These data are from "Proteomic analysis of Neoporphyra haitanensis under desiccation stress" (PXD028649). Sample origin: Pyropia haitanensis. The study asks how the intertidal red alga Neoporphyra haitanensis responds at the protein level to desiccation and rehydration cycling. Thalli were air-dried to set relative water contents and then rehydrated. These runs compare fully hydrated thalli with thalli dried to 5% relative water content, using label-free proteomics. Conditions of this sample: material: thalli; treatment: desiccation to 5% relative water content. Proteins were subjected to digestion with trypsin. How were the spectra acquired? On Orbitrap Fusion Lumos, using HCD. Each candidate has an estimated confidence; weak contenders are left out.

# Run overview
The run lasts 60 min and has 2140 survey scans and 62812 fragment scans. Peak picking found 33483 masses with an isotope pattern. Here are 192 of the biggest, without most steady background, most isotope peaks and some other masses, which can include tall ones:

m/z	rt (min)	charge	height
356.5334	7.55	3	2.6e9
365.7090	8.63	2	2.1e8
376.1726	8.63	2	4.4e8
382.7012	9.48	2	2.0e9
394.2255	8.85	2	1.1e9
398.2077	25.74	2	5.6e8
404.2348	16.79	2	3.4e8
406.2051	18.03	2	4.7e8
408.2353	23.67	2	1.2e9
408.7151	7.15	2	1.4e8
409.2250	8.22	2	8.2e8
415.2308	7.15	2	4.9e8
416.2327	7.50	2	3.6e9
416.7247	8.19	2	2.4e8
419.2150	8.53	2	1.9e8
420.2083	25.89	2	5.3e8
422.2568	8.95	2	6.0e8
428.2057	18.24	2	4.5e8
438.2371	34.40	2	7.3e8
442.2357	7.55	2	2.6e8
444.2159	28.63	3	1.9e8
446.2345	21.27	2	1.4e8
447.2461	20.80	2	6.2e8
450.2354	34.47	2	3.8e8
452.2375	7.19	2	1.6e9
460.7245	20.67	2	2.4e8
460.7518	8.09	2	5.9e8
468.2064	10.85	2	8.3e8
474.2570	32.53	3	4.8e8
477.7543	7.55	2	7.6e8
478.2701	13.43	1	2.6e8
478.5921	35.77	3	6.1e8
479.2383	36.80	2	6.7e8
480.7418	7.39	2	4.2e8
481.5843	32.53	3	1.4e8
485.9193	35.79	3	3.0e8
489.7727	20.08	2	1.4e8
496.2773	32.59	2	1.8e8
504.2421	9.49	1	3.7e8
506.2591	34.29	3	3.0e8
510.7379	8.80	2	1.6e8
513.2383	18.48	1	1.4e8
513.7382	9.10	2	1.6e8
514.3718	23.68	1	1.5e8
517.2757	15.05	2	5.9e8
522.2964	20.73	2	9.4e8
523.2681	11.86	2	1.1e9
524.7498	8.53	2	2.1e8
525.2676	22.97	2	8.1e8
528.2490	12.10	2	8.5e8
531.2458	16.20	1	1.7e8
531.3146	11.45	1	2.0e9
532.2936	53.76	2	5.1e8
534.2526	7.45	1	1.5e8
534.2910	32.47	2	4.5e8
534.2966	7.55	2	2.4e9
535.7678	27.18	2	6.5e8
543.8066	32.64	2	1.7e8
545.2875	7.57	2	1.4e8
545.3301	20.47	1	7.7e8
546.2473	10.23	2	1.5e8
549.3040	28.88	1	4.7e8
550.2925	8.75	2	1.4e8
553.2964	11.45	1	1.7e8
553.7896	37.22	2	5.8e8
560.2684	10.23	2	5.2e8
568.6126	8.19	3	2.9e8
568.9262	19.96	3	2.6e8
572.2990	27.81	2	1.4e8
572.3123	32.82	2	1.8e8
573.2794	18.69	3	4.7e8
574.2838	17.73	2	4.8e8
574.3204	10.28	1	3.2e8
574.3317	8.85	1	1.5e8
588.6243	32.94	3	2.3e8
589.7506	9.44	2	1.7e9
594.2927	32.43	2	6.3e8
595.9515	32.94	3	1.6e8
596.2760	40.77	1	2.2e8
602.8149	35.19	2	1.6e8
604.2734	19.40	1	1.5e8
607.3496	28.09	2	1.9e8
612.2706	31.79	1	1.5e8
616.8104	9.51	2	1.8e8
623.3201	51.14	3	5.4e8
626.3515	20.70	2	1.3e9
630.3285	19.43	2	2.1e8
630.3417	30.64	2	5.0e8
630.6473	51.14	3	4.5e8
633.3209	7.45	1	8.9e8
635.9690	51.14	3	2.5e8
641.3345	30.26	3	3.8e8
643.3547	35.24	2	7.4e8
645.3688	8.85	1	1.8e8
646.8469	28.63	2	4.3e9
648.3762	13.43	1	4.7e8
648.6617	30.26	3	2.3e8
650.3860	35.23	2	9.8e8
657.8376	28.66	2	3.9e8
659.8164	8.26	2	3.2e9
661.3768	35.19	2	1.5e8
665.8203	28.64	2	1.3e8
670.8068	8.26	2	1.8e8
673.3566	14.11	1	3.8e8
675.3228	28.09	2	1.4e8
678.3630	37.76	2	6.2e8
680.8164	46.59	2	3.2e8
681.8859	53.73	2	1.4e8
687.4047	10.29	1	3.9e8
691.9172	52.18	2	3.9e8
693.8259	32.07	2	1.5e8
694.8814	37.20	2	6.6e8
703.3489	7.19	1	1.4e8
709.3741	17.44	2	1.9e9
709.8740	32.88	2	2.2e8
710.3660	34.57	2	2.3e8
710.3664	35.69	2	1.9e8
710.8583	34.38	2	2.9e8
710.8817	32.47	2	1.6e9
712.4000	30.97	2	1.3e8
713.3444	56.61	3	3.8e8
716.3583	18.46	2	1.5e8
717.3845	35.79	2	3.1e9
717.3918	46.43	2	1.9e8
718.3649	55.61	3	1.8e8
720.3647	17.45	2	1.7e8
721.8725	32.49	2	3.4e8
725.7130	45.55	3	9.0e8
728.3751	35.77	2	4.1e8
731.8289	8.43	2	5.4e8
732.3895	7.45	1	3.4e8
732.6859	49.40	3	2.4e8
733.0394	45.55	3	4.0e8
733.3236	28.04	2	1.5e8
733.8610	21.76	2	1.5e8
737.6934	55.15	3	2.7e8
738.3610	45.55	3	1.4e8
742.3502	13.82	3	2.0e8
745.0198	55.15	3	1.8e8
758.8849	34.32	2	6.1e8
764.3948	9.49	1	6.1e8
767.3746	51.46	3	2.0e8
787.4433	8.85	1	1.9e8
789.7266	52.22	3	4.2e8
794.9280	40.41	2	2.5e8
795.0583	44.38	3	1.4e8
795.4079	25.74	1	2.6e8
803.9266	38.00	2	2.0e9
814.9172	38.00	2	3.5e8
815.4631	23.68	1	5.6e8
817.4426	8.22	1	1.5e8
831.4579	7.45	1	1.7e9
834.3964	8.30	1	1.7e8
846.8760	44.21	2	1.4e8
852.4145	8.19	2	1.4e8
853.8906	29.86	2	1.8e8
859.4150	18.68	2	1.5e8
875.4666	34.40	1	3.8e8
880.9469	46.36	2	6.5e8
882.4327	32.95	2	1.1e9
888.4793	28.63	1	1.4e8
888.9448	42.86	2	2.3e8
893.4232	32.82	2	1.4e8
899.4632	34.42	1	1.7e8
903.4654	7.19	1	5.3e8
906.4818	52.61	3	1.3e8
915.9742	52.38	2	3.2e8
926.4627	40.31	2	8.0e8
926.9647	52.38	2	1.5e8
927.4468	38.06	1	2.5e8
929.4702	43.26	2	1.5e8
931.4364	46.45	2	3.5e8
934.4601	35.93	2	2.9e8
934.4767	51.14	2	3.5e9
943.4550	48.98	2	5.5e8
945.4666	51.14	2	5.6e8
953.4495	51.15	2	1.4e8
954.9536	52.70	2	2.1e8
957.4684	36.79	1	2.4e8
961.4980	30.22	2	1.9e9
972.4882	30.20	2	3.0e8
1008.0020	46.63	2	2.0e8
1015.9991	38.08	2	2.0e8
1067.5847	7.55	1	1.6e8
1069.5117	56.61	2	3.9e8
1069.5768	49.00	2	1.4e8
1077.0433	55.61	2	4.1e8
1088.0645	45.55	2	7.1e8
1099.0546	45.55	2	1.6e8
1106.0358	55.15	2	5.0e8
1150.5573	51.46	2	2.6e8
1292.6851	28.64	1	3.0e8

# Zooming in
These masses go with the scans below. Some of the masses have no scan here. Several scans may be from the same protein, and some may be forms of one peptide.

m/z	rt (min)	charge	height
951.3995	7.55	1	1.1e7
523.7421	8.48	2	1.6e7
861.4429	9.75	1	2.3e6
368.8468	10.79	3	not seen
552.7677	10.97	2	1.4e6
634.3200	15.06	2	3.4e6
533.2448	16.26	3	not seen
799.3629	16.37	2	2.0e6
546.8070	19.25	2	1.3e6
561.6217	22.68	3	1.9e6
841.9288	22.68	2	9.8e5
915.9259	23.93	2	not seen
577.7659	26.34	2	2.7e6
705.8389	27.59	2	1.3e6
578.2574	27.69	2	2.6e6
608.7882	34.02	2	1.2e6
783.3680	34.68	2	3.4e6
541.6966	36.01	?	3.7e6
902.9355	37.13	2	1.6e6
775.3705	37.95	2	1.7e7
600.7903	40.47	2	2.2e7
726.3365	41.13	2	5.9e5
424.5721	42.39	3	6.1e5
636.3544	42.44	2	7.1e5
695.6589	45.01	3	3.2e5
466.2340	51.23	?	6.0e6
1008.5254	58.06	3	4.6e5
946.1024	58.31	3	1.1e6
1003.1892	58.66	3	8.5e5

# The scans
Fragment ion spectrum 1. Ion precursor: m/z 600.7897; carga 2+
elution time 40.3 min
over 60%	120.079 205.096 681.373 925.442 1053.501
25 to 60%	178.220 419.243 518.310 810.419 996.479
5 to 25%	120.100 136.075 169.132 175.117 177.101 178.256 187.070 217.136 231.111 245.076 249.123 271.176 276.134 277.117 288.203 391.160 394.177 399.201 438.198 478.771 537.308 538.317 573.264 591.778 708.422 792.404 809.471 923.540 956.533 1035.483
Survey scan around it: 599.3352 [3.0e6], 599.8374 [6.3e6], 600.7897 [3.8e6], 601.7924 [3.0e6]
Explained peaks:
m/z 175.117: y1 +R
m/z 288.203: y2 +L
m/z 419.243: y3 +M
m/z 518.310: y4 +V
m/z 681.373: y5 +Y
m/z 810.419: y6 +E
m/z 925.442: y7 +D
m/z 996.479: y8 +A
m/z 1053.501: y9 +G
m/z 205.096: b2 +FG
m/z 276.134: b3 +A
m/z 391.160: b4 +D
m/z 271.176: y2-NH3
m/z 792.404: y6-H2O
m/z 1035.483: y9-H2O
m/z 177.101: a2
m/z 591.778: precursor-H2O++
m/z 187.070: internal AD
m/z 245.076: internal DE
m/z 394.177: internal YVM
m/z 120.079: Imm-F
m/z 136.075: Imm-Y
Plausible peptides: {"FGADEYVMLR": "99%"}
Source protein: Uncharacterized protein (I4F81_006046, A0ACC3BZM7, Pyropia yezoensis)

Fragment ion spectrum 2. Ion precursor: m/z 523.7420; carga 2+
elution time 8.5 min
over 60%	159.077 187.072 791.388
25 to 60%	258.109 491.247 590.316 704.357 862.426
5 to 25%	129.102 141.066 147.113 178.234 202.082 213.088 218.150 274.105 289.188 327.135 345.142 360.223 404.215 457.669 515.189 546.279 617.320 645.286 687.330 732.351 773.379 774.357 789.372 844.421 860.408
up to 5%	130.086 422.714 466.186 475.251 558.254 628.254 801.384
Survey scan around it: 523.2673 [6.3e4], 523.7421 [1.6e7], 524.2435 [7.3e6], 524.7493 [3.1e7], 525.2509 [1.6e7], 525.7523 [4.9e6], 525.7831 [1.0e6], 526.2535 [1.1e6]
Explained peaks:
m/z 147.113: y1 +K
m/z 218.150: y2 +A
m/z 404.215: y4 +EG
m/z 475.251: y5 +A
m/z 546.279: y6 +A
m/z 789.372: y9 +AGD
m/z 860.408: y10 +A
m/z 187.072: b2 +AD
m/z 258.109: b3 +A
m/z 129.102: y1-H2O
m/z 130.086: y1-NH3
m/z 159.077: a2
Plausible peptides: {"ADAAGDAAEGAK": "98%"}
Source protein: Uncharacterized protein (I4F81_001470, A0ACC3BLM8, Pyropia yezoensis)

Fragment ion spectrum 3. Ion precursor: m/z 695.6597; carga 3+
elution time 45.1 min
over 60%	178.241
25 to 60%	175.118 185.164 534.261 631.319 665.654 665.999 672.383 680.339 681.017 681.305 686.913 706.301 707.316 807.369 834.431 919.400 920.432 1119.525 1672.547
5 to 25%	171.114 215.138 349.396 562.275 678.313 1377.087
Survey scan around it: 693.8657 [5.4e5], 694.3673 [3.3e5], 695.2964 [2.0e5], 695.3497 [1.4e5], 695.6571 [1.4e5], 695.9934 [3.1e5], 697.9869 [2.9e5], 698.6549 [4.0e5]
Explained peaks: nothing assigned
Plausible peptides: none found

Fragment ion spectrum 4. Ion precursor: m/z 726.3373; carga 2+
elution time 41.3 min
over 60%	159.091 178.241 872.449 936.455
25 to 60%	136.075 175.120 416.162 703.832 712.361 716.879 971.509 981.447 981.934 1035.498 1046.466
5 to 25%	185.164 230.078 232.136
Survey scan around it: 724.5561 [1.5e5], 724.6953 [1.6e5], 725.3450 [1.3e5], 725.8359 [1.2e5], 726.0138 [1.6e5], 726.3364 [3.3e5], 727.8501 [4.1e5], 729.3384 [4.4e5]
Explained peaks:
m/z 175.120: y1 +R
m/z 936.455: y8
m/z 1035.498: y9 +V
m/z 230.078: b2 +ND
m/z 416.162: b3 +W
m/z 872.449: y8-CH4SO
m/z 159.091: Imm-W
Plausible peptides: {"NDWVTDDM(+15.99)ILGR with an M+1 precursor": "75%"}
Source protein: Uncharacterized protein (I4F81_000227, A0ACC3BI61, Pyropia yezoensis), if the peptide is right

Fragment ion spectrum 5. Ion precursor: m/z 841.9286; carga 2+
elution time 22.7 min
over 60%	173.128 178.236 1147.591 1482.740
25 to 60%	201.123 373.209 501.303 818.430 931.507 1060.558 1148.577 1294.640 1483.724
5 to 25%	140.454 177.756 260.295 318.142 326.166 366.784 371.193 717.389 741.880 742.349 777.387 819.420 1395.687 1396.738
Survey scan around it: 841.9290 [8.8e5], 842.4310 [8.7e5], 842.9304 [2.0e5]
Explained peaks:
m/z 373.209: y3 +PEK
m/z 501.303: y4 +K
m/z 717.389: y6 +TD
m/z 818.430: y7 +T
m/z 931.507: y8 +I
m/z 1060.558: y9 +E
m/z 1147.591: y10 +S
m/z 1294.640: y11 +F
m/z 1395.687: y12 +T
m/z 1482.740: y13 +S
m/z 741.880: y13++
m/z 201.123: b2 +TV
m/z 371.193: b4-H2O
m/z 173.128: a2
Plausible peptides: {"TVSTFSEITTDKPEK": "99%"}
Source protein: Large ribosomal subunit protein uL2c (rpl2, Q1XDH7, Pyropia yezoensis)

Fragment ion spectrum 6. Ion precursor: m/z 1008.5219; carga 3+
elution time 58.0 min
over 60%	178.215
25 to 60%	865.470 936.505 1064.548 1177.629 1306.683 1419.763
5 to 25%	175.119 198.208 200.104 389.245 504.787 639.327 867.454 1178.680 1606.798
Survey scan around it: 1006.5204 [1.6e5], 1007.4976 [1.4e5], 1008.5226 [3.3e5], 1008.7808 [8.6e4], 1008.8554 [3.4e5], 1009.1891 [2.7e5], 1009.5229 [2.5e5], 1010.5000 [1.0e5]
Explained peaks:
m/z 175.119: y1 +R
m/z 865.470: y7
m/z 936.505: y8 +A
m/z 1064.548: y9 +Q
m/z 1177.629: y10 +I
m/z 1306.683: y11 +E
m/z 1419.763: y12 +I
m/z 639.327: b5
m/z 200.104: internal AQ
Plausible peptides: {"IM(+15.99)IHQPLGGAQGQAADIEIQAGEILFMR": "90%"}
Source protein: Uncharacterized protein (I4F81_006046, A0ACC3BZM7, Pyropia yezoensis)

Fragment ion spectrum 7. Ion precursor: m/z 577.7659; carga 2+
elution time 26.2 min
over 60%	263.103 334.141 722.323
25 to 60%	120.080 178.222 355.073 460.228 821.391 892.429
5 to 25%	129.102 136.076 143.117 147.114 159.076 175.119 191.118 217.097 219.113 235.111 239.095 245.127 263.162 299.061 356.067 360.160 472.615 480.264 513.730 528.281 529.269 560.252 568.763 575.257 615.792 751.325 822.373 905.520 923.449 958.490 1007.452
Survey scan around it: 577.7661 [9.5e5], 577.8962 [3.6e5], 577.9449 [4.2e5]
Explained peaks:
m/z 175.119: y1 +R
m/z 460.228: y4 +NNG
m/z 575.257: y5 +D
m/z 722.323: y6 +F
m/z 821.391: y7 +V
m/z 892.429: y8 +A
m/z 1007.452: y9 +D
m/z 263.103: b2 +FD
m/z 334.141: b3 +A
m/z 235.111: a2
m/z 568.763: precursor-H2O++
m/z 120.080: Imm-F
Plausible peptides: {"FDAVFDNNGR": "99%"}
Source protein: Uncharacterized protein (I4F81_000227, A0ACC3BI61, Pyropia yezoensis)

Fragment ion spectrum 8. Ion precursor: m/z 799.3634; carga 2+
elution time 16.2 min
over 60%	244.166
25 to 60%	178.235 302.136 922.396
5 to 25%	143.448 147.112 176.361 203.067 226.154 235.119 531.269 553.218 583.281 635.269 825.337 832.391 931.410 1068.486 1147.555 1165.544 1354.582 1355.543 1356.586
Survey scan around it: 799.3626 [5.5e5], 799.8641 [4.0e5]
Explained peaks:
m/z 147.112: y1 +K
m/z 244.166: y2 +P
m/z 531.269: y5 +ATD
m/z 1068.486: y10
m/z 1165.544: y11 +P
m/z 583.281: y11++
m/z 203.067: b2 +SD
m/z 302.136: b3 +V
m/z 1354.582: b13
m/z 226.154: y2-H2O
m/z 1147.555: y11-H2O
m/z 235.119: internal PH
Plausible peptides: {"SDVMPHVEGDATDPK": "99%"}
Source protein: Uncharacterized protein (I4F81_000227, A0ACC3BI61, Pyropia yezoensis)

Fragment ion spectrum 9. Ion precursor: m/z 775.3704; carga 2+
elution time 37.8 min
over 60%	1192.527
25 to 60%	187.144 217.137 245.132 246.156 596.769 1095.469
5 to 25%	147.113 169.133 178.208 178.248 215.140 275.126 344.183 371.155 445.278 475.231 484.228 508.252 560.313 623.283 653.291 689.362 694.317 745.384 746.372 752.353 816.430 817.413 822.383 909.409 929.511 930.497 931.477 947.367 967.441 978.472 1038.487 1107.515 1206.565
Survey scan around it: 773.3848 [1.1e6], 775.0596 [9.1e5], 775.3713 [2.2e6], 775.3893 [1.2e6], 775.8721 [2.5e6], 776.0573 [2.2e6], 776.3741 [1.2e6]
Explained peaks:
m/z 246.156: y2 +AR
m/z 508.252: y4 +FD
m/z 623.283: y5 +D
m/z 694.317: y6 +A
m/z 822.383: y7 +Q
m/z 909.409: y8 +S
m/z 1095.469: y10 +GE
m/z 1192.527: y11 +P
m/z 596.769: y11++
m/z 245.132: b2 +LM
m/z 217.137: a2
m/z 371.155: internal PGES
Plausible peptides: {"LMIPGESQADFDAR": "99%"}
Source protein: Uncharacterized protein (I4F81_000227, A0ACC3BI61, Pyropia yezoensis)

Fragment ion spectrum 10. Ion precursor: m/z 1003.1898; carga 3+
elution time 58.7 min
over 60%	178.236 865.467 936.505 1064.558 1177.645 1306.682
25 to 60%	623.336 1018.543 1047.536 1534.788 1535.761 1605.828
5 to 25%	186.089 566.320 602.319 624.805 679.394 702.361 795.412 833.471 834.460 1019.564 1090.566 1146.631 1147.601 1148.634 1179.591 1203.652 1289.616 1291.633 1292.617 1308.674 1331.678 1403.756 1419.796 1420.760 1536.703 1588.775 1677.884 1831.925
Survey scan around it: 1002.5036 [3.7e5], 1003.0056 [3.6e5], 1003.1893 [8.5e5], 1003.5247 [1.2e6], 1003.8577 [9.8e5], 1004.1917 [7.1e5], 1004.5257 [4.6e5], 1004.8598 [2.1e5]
Relative to scan 6, this peptide measures about 16.00 Da lighter. Recurring here: scan 6's y7, y8, y9, y10 and y11. Moved by the same mass: that scan's b5 to 623.336.
Explained peaks:
m/z 566.320: y4
m/z 679.394: y5 +I
m/z 865.467: y7 +GE
m/z 936.505: y8 +A
m/z 1064.558: y9 +Q
m/z 1177.645: y10 +I
m/z 1306.682: y11 +E
m/z 1534.788: y13 +DI
m/z 1605.828: y14 +A
m/z 623.336: b5
m/z 833.471: b7 +PL
m/z 1018.543: b10 +GGA
m/z 1146.631: b11 +Q
m/z 1203.652: b12 +G
m/z 602.319: b12++
m/z 1331.678: b13 +Q
m/z 1588.775: b16 +AAD
m/z 1047.536: y9-NH3
m/z 186.089: internal QG
Plausible peptides: {"IMIHQPLGGAQGQAADIEIQAGEILFMR": "99%"}
Source protein: Uncharacterized protein (I4F81_006046, A0ACC3BZM7, Pyropia yezoensis)

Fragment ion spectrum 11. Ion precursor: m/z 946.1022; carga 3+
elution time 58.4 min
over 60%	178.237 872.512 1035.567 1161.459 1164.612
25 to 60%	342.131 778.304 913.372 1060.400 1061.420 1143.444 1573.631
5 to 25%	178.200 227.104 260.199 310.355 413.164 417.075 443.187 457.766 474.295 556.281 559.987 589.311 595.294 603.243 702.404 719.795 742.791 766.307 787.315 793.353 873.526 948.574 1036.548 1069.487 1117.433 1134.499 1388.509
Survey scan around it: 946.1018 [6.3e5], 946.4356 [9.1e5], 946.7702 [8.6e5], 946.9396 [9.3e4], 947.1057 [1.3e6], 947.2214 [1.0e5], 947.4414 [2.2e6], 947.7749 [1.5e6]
Explained peaks:
m/z 260.199: y2 +IK
m/z 474.295: y4 +DV
m/z 589.311: y5 +D
m/z 702.404: y6 +I
m/z 872.512: y8 +GL
m/z 1035.567: y9 +Y
m/z 1164.612: y10 +E
m/z 603.243: b5
m/z 766.307: b6 +Y
m/z 913.372: b7 +F
m/z 1060.400: b8 +M(+15.99)
m/z 1161.459: b9 +T
m/z 1573.631: b13
m/z 787.315: b13++
m/z 1143.444: b9-H2O
m/z 742.791: b12-H2O++
m/z 778.304: b13-H2O++
m/z 227.104: internal PE
m/z 342.131: internal PED
Plausible peptides: {"DTDRDYFM(+15.99)TPEDAVEYGLIDDVIK": "99%"}
Source protein: Uncharacterized protein (I4F81_006046, A0ACC3BZM7, Pyropia yezoensis)

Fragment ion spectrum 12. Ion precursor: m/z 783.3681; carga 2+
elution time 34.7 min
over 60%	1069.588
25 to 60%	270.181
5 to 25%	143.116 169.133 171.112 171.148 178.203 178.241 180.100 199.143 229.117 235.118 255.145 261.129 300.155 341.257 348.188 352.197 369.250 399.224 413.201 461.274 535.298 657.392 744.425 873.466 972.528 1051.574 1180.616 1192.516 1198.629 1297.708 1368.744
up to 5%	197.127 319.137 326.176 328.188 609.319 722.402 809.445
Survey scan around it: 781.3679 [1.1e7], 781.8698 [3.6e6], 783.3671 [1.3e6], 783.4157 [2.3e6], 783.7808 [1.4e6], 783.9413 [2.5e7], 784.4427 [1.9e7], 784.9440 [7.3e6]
Explained peaks:
m/z 1192.516: y11
m/z 261.129: b2 +LM(+15.99)
m/z 197.127: b2-CH4SO
Plausible peptides: {"LM(+15.99)IPGESQADFDAR": "60%"}
Source protein: Uncharacterized protein (I4F81_000227, A0ACC3BI61, Pyropia yezoensis), if the peptide is right

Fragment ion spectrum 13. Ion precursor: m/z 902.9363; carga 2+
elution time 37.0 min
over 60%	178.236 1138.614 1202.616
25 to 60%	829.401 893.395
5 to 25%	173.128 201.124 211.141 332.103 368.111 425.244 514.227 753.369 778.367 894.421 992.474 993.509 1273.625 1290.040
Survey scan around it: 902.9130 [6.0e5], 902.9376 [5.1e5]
Explained peaks:
m/z 778.367: y8
m/z 893.395: y9 +D
m/z 992.474: y10 +V
m/z 1202.616: y12 +PL
m/z 1273.625: y13 +A
m/z 201.124: b2 +SL
m/z 829.401: y9-CH4SO
m/z 173.128: a2
m/z 894.421: precursor-NH3++
Plausible peptides: {"SLEDSAPLVDAAADM(+15.99)GVK": "90%"}
Source protein: Uncharacterized protein (I4F81_000227, A0ACC3BI61, Pyropia yezoensis)

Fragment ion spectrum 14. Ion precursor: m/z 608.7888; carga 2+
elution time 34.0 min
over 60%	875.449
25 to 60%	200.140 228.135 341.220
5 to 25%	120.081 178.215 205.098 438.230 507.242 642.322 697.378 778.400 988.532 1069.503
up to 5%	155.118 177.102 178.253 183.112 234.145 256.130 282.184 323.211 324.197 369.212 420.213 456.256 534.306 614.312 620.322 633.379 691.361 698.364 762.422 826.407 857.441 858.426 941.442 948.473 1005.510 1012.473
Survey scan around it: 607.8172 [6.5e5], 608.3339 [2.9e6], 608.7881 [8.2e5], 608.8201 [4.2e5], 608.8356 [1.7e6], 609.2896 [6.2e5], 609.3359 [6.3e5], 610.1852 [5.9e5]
Compared with scan 1, this peptide measures about 16.00 Da heavier. Recurring here: scan 1's b2. Shifted by that mass: scan 1's y4 to 534.306, y5 to 697.378, y6 to 826.407, y7 to 941.442, y8 to 1012.473.
Explained peaks:
m/z 534.306: y4
m/z 697.378: y5 +Y
m/z 826.407: y6 +E
m/z 941.442: y7 +D
m/z 1012.473: y8 +A
m/z 1069.503: y9 +G
m/z 205.098: b2 +FG
m/z 177.102: a2
m/z 120.081: Imm-F
Plausible peptides: {"FGADEYVM(+15.99)LR": "90%"}
Source protein: Uncharacterized protein (I4F81_006046, A0ACC3BZM7, Pyropia yezoensis)
Looks chimeric with: NLIPSALSGESK, 2+, precursor 608.33. Ions: b2 228.135, y2 234.145, b3 341.220, y5 507.242, y6 620.322, y7 691.361, y8 778.400, y9 875.449, y10 988.532

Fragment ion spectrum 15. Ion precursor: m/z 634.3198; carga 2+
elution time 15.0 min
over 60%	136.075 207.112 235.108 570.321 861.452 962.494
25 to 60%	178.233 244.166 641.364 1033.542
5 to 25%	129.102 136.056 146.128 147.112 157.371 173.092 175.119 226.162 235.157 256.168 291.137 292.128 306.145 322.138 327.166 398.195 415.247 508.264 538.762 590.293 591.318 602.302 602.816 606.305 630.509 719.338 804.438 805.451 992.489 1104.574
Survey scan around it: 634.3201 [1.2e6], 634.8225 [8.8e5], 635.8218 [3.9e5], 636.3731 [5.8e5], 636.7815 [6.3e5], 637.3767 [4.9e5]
Explained peaks:
m/z 147.112: y1 +K
m/z 244.166: y2 +P
m/z 570.321: y6
m/z 641.364: y7 +A
m/z 804.438: y8 +Y
m/z 861.452: y9 +G
m/z 962.494: y10 +T
m/z 1033.542: y11 +A
m/z 1104.574: y12 +A
m/z 235.108: b2 +YA
m/z 306.145: b3 +A
m/z 129.102: y1-H2O
m/z 508.264: y11-H2O++
m/z 207.112: a2
m/z 173.092: internal AT
m/z 292.128: internal GYA
m/z 322.138: internal TGY
m/z 327.166: internal APTG
m/z 136.075: Imm-Y
Plausible peptides: {"YAATGYAPTGAPK": "99%"}
Source protein: Uncharacterized protein (I4F81_008268, A0ACC3C7K2, Pyropia yezoensis)

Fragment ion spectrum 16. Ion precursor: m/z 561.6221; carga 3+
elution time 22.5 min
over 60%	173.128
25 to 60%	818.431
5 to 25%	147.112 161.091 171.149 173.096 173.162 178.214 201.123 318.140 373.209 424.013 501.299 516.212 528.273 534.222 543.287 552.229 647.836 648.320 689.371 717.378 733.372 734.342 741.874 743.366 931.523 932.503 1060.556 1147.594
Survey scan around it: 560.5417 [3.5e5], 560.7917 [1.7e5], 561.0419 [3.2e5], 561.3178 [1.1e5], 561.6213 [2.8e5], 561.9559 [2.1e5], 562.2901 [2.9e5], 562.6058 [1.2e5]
Same neutral mass as scan 5, at another charge and at about the same time. The peaks in common include that scan's y3, y4, y6, y7, y8, y9, y10 and y13++.
Explained peaks:
m/z 147.112: y1 +K
m/z 373.209: y3 +PE
m/z 501.299: y4 +K
m/z 717.378: y6 +TD
m/z 818.431: y7 +T
m/z 931.523: y8 +I
m/z 1060.556: y9 +E
m/z 1147.594: y10 +S
m/z 647.836: y11++ +F
m/z 741.874: y13++ +ST
m/z 201.123: b2 +TV
m/z 734.342: b7-H2O
m/z 173.128: a2
Plausible peptides: {"TVSTFSEITTDKPEK": "99%"}
Source protein: Large ribosomal subunit protein uL2c (rpl2, Q1XDH7, Pyropia yezoensis)

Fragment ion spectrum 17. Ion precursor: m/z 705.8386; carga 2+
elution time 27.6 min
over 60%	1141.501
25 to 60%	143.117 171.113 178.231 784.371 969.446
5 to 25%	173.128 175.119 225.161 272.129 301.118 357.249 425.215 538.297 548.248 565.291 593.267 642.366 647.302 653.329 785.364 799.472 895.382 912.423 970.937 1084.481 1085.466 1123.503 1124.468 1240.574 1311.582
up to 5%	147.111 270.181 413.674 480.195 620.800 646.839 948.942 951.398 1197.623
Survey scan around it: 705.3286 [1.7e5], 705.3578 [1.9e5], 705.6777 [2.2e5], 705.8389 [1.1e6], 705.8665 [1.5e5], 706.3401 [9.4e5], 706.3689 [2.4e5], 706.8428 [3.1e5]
Explained peaks:
m/z 175.119: y1 +R
m/z 425.215: y3 +YS
m/z 538.297: y4 +I
m/z 653.329: y5 +D
m/z 784.371: y6 +M
m/z 912.423: y7 +Q
m/z 969.446: y8 +G
m/z 1084.481: y9 +D
m/z 1141.501: y10 +G
m/z 1240.574: y11 +V
m/z 1311.582: y12 +A
m/z 171.113: b2 +VA
m/z 270.181: b3 +V
m/z 895.382: y7-NH3
m/z 1123.503: y10-H2O
m/z 1124.468: y10-NH3
m/z 647.302: y12-H2O++
m/z 143.117: a2
Plausible peptides: {"VAVGDGQMDIYSR": "99%"}
Source protein: Uncharacterized protein (I4F81_006046, A0ACC3BZM7, Pyropia yezoensis)

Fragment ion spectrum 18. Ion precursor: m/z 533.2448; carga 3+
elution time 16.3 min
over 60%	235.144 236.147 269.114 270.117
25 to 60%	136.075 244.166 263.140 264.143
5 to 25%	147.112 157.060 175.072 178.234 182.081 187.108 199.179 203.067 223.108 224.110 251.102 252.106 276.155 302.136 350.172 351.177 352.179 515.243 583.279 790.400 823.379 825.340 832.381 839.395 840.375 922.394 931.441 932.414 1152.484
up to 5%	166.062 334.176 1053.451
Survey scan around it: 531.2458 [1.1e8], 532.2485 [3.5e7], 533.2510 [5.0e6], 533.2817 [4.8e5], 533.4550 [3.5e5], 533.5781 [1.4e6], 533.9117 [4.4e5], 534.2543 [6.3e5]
The same neutral mass as scan 8, in a different charge state and at about the same time. Recurring here: that scan's b2, b3, y1, y2 and y11++.
Explained peaks:
m/z 147.112: y1 +K
m/z 244.166: y2 +P
m/z 832.381: y8
m/z 931.441: y9 +V
m/z 583.279: y11++ +PH
m/z 203.067: b2 +SD
m/z 302.136: b3 +V
m/z 175.072: a2
Plausible peptides: {"SDVMPHVEGDATDPK": "90%"}
Source protein: Uncharacterized protein (I4F81_000227, A0ACC3BI61, Pyropia yezoensis)

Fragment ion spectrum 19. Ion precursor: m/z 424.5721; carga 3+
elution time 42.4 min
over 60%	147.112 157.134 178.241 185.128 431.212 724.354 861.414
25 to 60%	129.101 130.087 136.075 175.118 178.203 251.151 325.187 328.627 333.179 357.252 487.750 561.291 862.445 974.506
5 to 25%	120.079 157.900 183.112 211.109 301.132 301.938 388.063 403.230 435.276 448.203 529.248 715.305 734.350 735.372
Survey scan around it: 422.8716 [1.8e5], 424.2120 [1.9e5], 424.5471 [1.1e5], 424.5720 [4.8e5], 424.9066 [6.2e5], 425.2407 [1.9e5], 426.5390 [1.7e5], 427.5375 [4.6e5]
Explained peaks:
m/z 147.112: y1 +K
m/z 333.179: y3 +GE
m/z 448.203: y4 +D
m/z 561.291: y5 +L
m/z 724.354: y6 +Y
m/z 861.414: y7 +H
m/z 431.212: y7++
m/z 974.506: y8 +L
m/z 487.750: y8++
m/z 185.128: b2 +IA
m/z 129.101: y1-H2O
m/z 130.087: y1-NH3
m/z 157.134: a2
m/z 251.151: internal LH
m/z 301.132: internal HY
m/z 435.276: internal ALLH
m/z 136.075: Imm-Y
Plausible peptides: {"IALLHYLDGEK": "99%"}
Source protein: Large ribosomal subunit protein uL2c (rpl2, Q1XDH7, Pyropia yezoensis)

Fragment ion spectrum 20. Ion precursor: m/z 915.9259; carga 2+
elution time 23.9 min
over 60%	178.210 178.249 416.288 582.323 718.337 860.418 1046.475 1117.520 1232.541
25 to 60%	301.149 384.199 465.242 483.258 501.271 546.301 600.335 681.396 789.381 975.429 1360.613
Explained peaks:
m/z 718.337: y8
m/z 789.381: y9 +A
m/z 860.418: y10 +A
m/z 975.429: y11 +D
m/z 1046.475: y12 +A
m/z 1117.520: y13 +A
m/z 1232.541: y14 +D
m/z 1360.613: y15 +Q
Plausible peptides: {"AVTGAAQDAADAAGDAAEGAK": "90%"}
Source protein: Uncharacterized protein (I4F81_001470, A0ACC3BLM8, Pyropia yezoensis)

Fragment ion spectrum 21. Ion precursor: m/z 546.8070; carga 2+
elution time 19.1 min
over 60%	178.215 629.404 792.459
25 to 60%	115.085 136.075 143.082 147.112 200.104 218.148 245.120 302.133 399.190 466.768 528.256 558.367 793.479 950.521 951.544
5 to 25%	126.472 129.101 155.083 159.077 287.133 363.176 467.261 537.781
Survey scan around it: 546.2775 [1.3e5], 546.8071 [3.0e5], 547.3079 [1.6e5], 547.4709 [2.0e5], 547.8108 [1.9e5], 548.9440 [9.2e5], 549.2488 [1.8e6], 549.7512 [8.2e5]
Explained peaks:
m/z 147.112: y1 +K
m/z 218.148: y2 +A
m/z 558.367: y5 +QIV
m/z 629.404: y6 +A
m/z 792.459: y7 +Y
m/z 950.521: y9 +GT
m/z 143.082: b2 +AA
m/z 200.104: b3 +G
m/z 129.101: y1-H2O
m/z 466.768: y9-H2O++
m/z 467.261: y9-NH3++
m/z 115.085: a2
m/z 159.077: internal GT
m/z 136.075: Imm-Y
Plausible peptides: {"AAGTYAQIVAK": "99%"}
Source protein: Large ribosomal subunit protein uL2c (rpl2, Q1XDH7, Pyropia yezoensis)

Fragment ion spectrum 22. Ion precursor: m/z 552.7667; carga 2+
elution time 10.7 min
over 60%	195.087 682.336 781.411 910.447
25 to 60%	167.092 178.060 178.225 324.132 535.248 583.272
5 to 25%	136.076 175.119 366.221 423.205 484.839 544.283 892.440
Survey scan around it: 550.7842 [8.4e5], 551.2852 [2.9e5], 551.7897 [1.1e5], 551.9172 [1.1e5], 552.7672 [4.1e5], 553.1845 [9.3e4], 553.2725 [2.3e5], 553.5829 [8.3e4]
Explained peaks:
m/z 175.119: y1 +R
m/z 583.272: y4 +MYN
m/z 682.336: y5 +V
m/z 781.411: y6 +V
m/z 910.447: y7 +E
m/z 195.087: b2 +GH
m/z 324.132: b3 +E
m/z 423.205: b4 +V
m/z 892.440: y7-H2O
m/z 167.092: a2
m/z 136.076: Imm-Y
Plausible peptides: {"GHEVVMYNR": "99%"}
Source protein: Uncharacterized protein (I4F81_000227, A0ACC3BI61, Pyropia yezoensis)

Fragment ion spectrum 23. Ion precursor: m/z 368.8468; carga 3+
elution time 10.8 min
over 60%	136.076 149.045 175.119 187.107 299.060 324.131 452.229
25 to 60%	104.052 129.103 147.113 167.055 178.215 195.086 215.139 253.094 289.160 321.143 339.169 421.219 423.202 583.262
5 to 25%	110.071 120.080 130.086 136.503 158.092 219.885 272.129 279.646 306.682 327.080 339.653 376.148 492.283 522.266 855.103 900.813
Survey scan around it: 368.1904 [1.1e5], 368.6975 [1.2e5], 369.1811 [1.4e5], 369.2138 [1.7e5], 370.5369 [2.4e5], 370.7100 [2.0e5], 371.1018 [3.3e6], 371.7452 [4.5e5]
The same neutral mass as scan 22, at another charge and at about the same time. Shared peaks include scan 22's b2, b3, b4, y1 and y4.
Explained peaks:
m/z 175.119: y1 +R
m/z 289.160: y2 +N
m/z 452.229: y3 +Y
m/z 583.262: y4 +M
m/z 195.086: b2 +GH
m/z 324.131: b3 +E
m/z 423.202: b4 +V
m/z 522.266: b5 +V
m/z 158.092: y1-NH3
m/z 104.052: Imm-M
m/z 110.071: Imm-H
m/z 136.076: Imm-Y
Plausible peptides: {"GHEVVMYNR": "99%"}
Source protein: Uncharacterized protein (I4F81_000227, A0ACC3BI61, Pyropia yezoensis)

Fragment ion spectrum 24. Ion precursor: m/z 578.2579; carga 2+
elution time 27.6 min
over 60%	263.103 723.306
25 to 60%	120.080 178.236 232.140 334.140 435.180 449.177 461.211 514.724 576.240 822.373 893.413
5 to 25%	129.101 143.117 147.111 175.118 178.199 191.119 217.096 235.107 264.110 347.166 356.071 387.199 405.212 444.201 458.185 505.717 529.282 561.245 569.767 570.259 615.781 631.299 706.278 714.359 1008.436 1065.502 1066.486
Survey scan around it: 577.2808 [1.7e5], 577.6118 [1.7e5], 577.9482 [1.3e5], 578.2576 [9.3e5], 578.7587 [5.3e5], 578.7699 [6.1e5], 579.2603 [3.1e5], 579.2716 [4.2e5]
Relative to scan 7, the neutral mass is about 0.98 Da heavier. The peaks in common include that scan's b2, b3 and y1. Shifted by that mass: that scan's y4 to 461.211, y5 to 576.240, y6 to 723.306, y7 to 822.373, y8 to 893.413.
Explained peaks:
m/z 175.118: y1 +R
m/z 232.140: y2 +G
m/z 347.166: y3 +N(+0.98)
m/z 461.211: y4 +N
m/z 576.240: y5 +D
m/z 723.306: y6 +F
m/z 822.373: y7 +V
m/z 893.413: y8 +A
m/z 1008.436: y9 +D
m/z 263.103: b2 +FD
m/z 334.140: b3 +A
m/z 706.278: y6-NH3
m/z 235.107: a2
m/z 120.080: Imm-F
Plausible peptides: {"FDAVFDNN(+0.98)GR": "99%"}
Source protein: Uncharacterized protein (I4F81_000227, A0ACC3BI61, Pyropia yezoensis)

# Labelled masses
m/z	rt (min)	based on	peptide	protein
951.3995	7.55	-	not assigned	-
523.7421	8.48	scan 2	ADAAGDAAEGAK	Uncharacterized protein (A0ACC3BLM8)
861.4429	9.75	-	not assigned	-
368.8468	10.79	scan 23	GHEVVMYNR	Uncharacterized protein (A0ACC3BI61)
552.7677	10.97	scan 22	GHEVVMYNR	Uncharacterized protein (A0ACC3BI61)
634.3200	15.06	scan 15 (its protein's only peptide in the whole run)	YAATGYAPTGAPK	Uncharacterized protein (A0ACC3C7K2) (rests on one peptide)
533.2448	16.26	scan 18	SDVMPHVEGDATDPK	Uncharacterized protein (A0ACC3BI61)
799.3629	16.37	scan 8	SDVMPHVEGDATDPK	Uncharacterized protein (A0ACC3BI61)
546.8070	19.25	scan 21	AAGTYAQIVAK	rpl2
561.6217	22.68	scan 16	TVSTFSEITTDKPEK	rpl2
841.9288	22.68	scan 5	TVSTFSEITTDKPEK	rpl2
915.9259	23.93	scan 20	AVTGAAQDAADAAGDAAEGAK	Uncharacterized protein (A0ACC3BLM8)
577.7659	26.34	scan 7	FDAVFDNNGR	Uncharacterized protein (A0ACC3BI61)
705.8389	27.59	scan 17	VAVGDGQMDIYSR	Uncharacterized protein (A0ACC3BZM7)
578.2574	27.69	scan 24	FDAVFDNN(+0.98)GR	Uncharacterized protein (A0ACC3BI61)
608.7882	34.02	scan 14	FGADEYVM(+15.99)LR	Uncharacterized protein (A0ACC3BZM7)
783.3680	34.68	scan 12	LM(+15.99)IPGESQADFDAR (uncertain)	Uncharacterized protein (A0ACC3BI61), if the peptide is right
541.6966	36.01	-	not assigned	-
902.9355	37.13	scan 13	SLEDSAPLVDAAADM(+15.99)GVK	Uncharacterized protein (A0ACC3BI61)
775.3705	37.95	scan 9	LMIPGESQADFDAR	Uncharacterized protein (A0ACC3BI61)
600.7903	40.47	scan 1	FGADEYVMLR	Uncharacterized protein (A0ACC3BZM7)
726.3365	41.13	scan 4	NDWVTDDM(+15.99)ILGR with an M+1 precursor (uncertain)	Uncharacterized protein (A0ACC3BI61), if the peptide is right
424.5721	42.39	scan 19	IALLHYLDGEK	rpl2
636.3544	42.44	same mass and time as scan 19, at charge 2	IALLHYLDGEK	rpl2
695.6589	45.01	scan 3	not assigned	-
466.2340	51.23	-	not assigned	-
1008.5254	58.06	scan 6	IM(+15.99)IHQPLGGAQGQAADIEIQAGEILFMR	Uncharacterized protein (A0ACC3BZM7)
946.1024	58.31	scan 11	DTDRDYFM(+15.99)TPEDAVEYGLIDDVIK	Uncharacterized protein (A0ACC3BZM7)
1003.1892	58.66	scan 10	IMIHQPLGGAQGQAADIEIQAGEILFMR	Uncharacterized protein (A0ACC3BZM7)

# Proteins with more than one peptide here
- Scans 1, 6, 10, 11, 14 and 17: 4 peptides of Uncharacterized protein (I4F81_006046, A0ACC3BZM7, Pyropia yezoensis). These scans cover residues 2-14, 111-138, 159-182 and 441-450 of its 458 residues.
- Scans 2 and 20: 2 peptides of Uncharacterized protein (I4F81_001470, A0ACC3BLM8, Pyropia yezoensis). These scans cover residues 286-297 and 328-348 of its 723 residues.
- Scans 5, 16, 19 and 21: 3 peptides of Large ribosomal subunit protein uL2c (rpl2, Q1XDH7, Pyropia yezoensis). These scans cover residues 17-31, 91-101 and 157-167 of its 293 residues.
- Scans 7, 8, 9, 13, 18, 22, 23 and 24: 5 peptides of Uncharacterized protein (I4F81_000227, A0ACC3BI61, Pyropia yezoensis). These scans cover residues 370-378, 388-401, 427-454 and 468-482 of its 675 residues. Scans 4 and 12 may belong here too.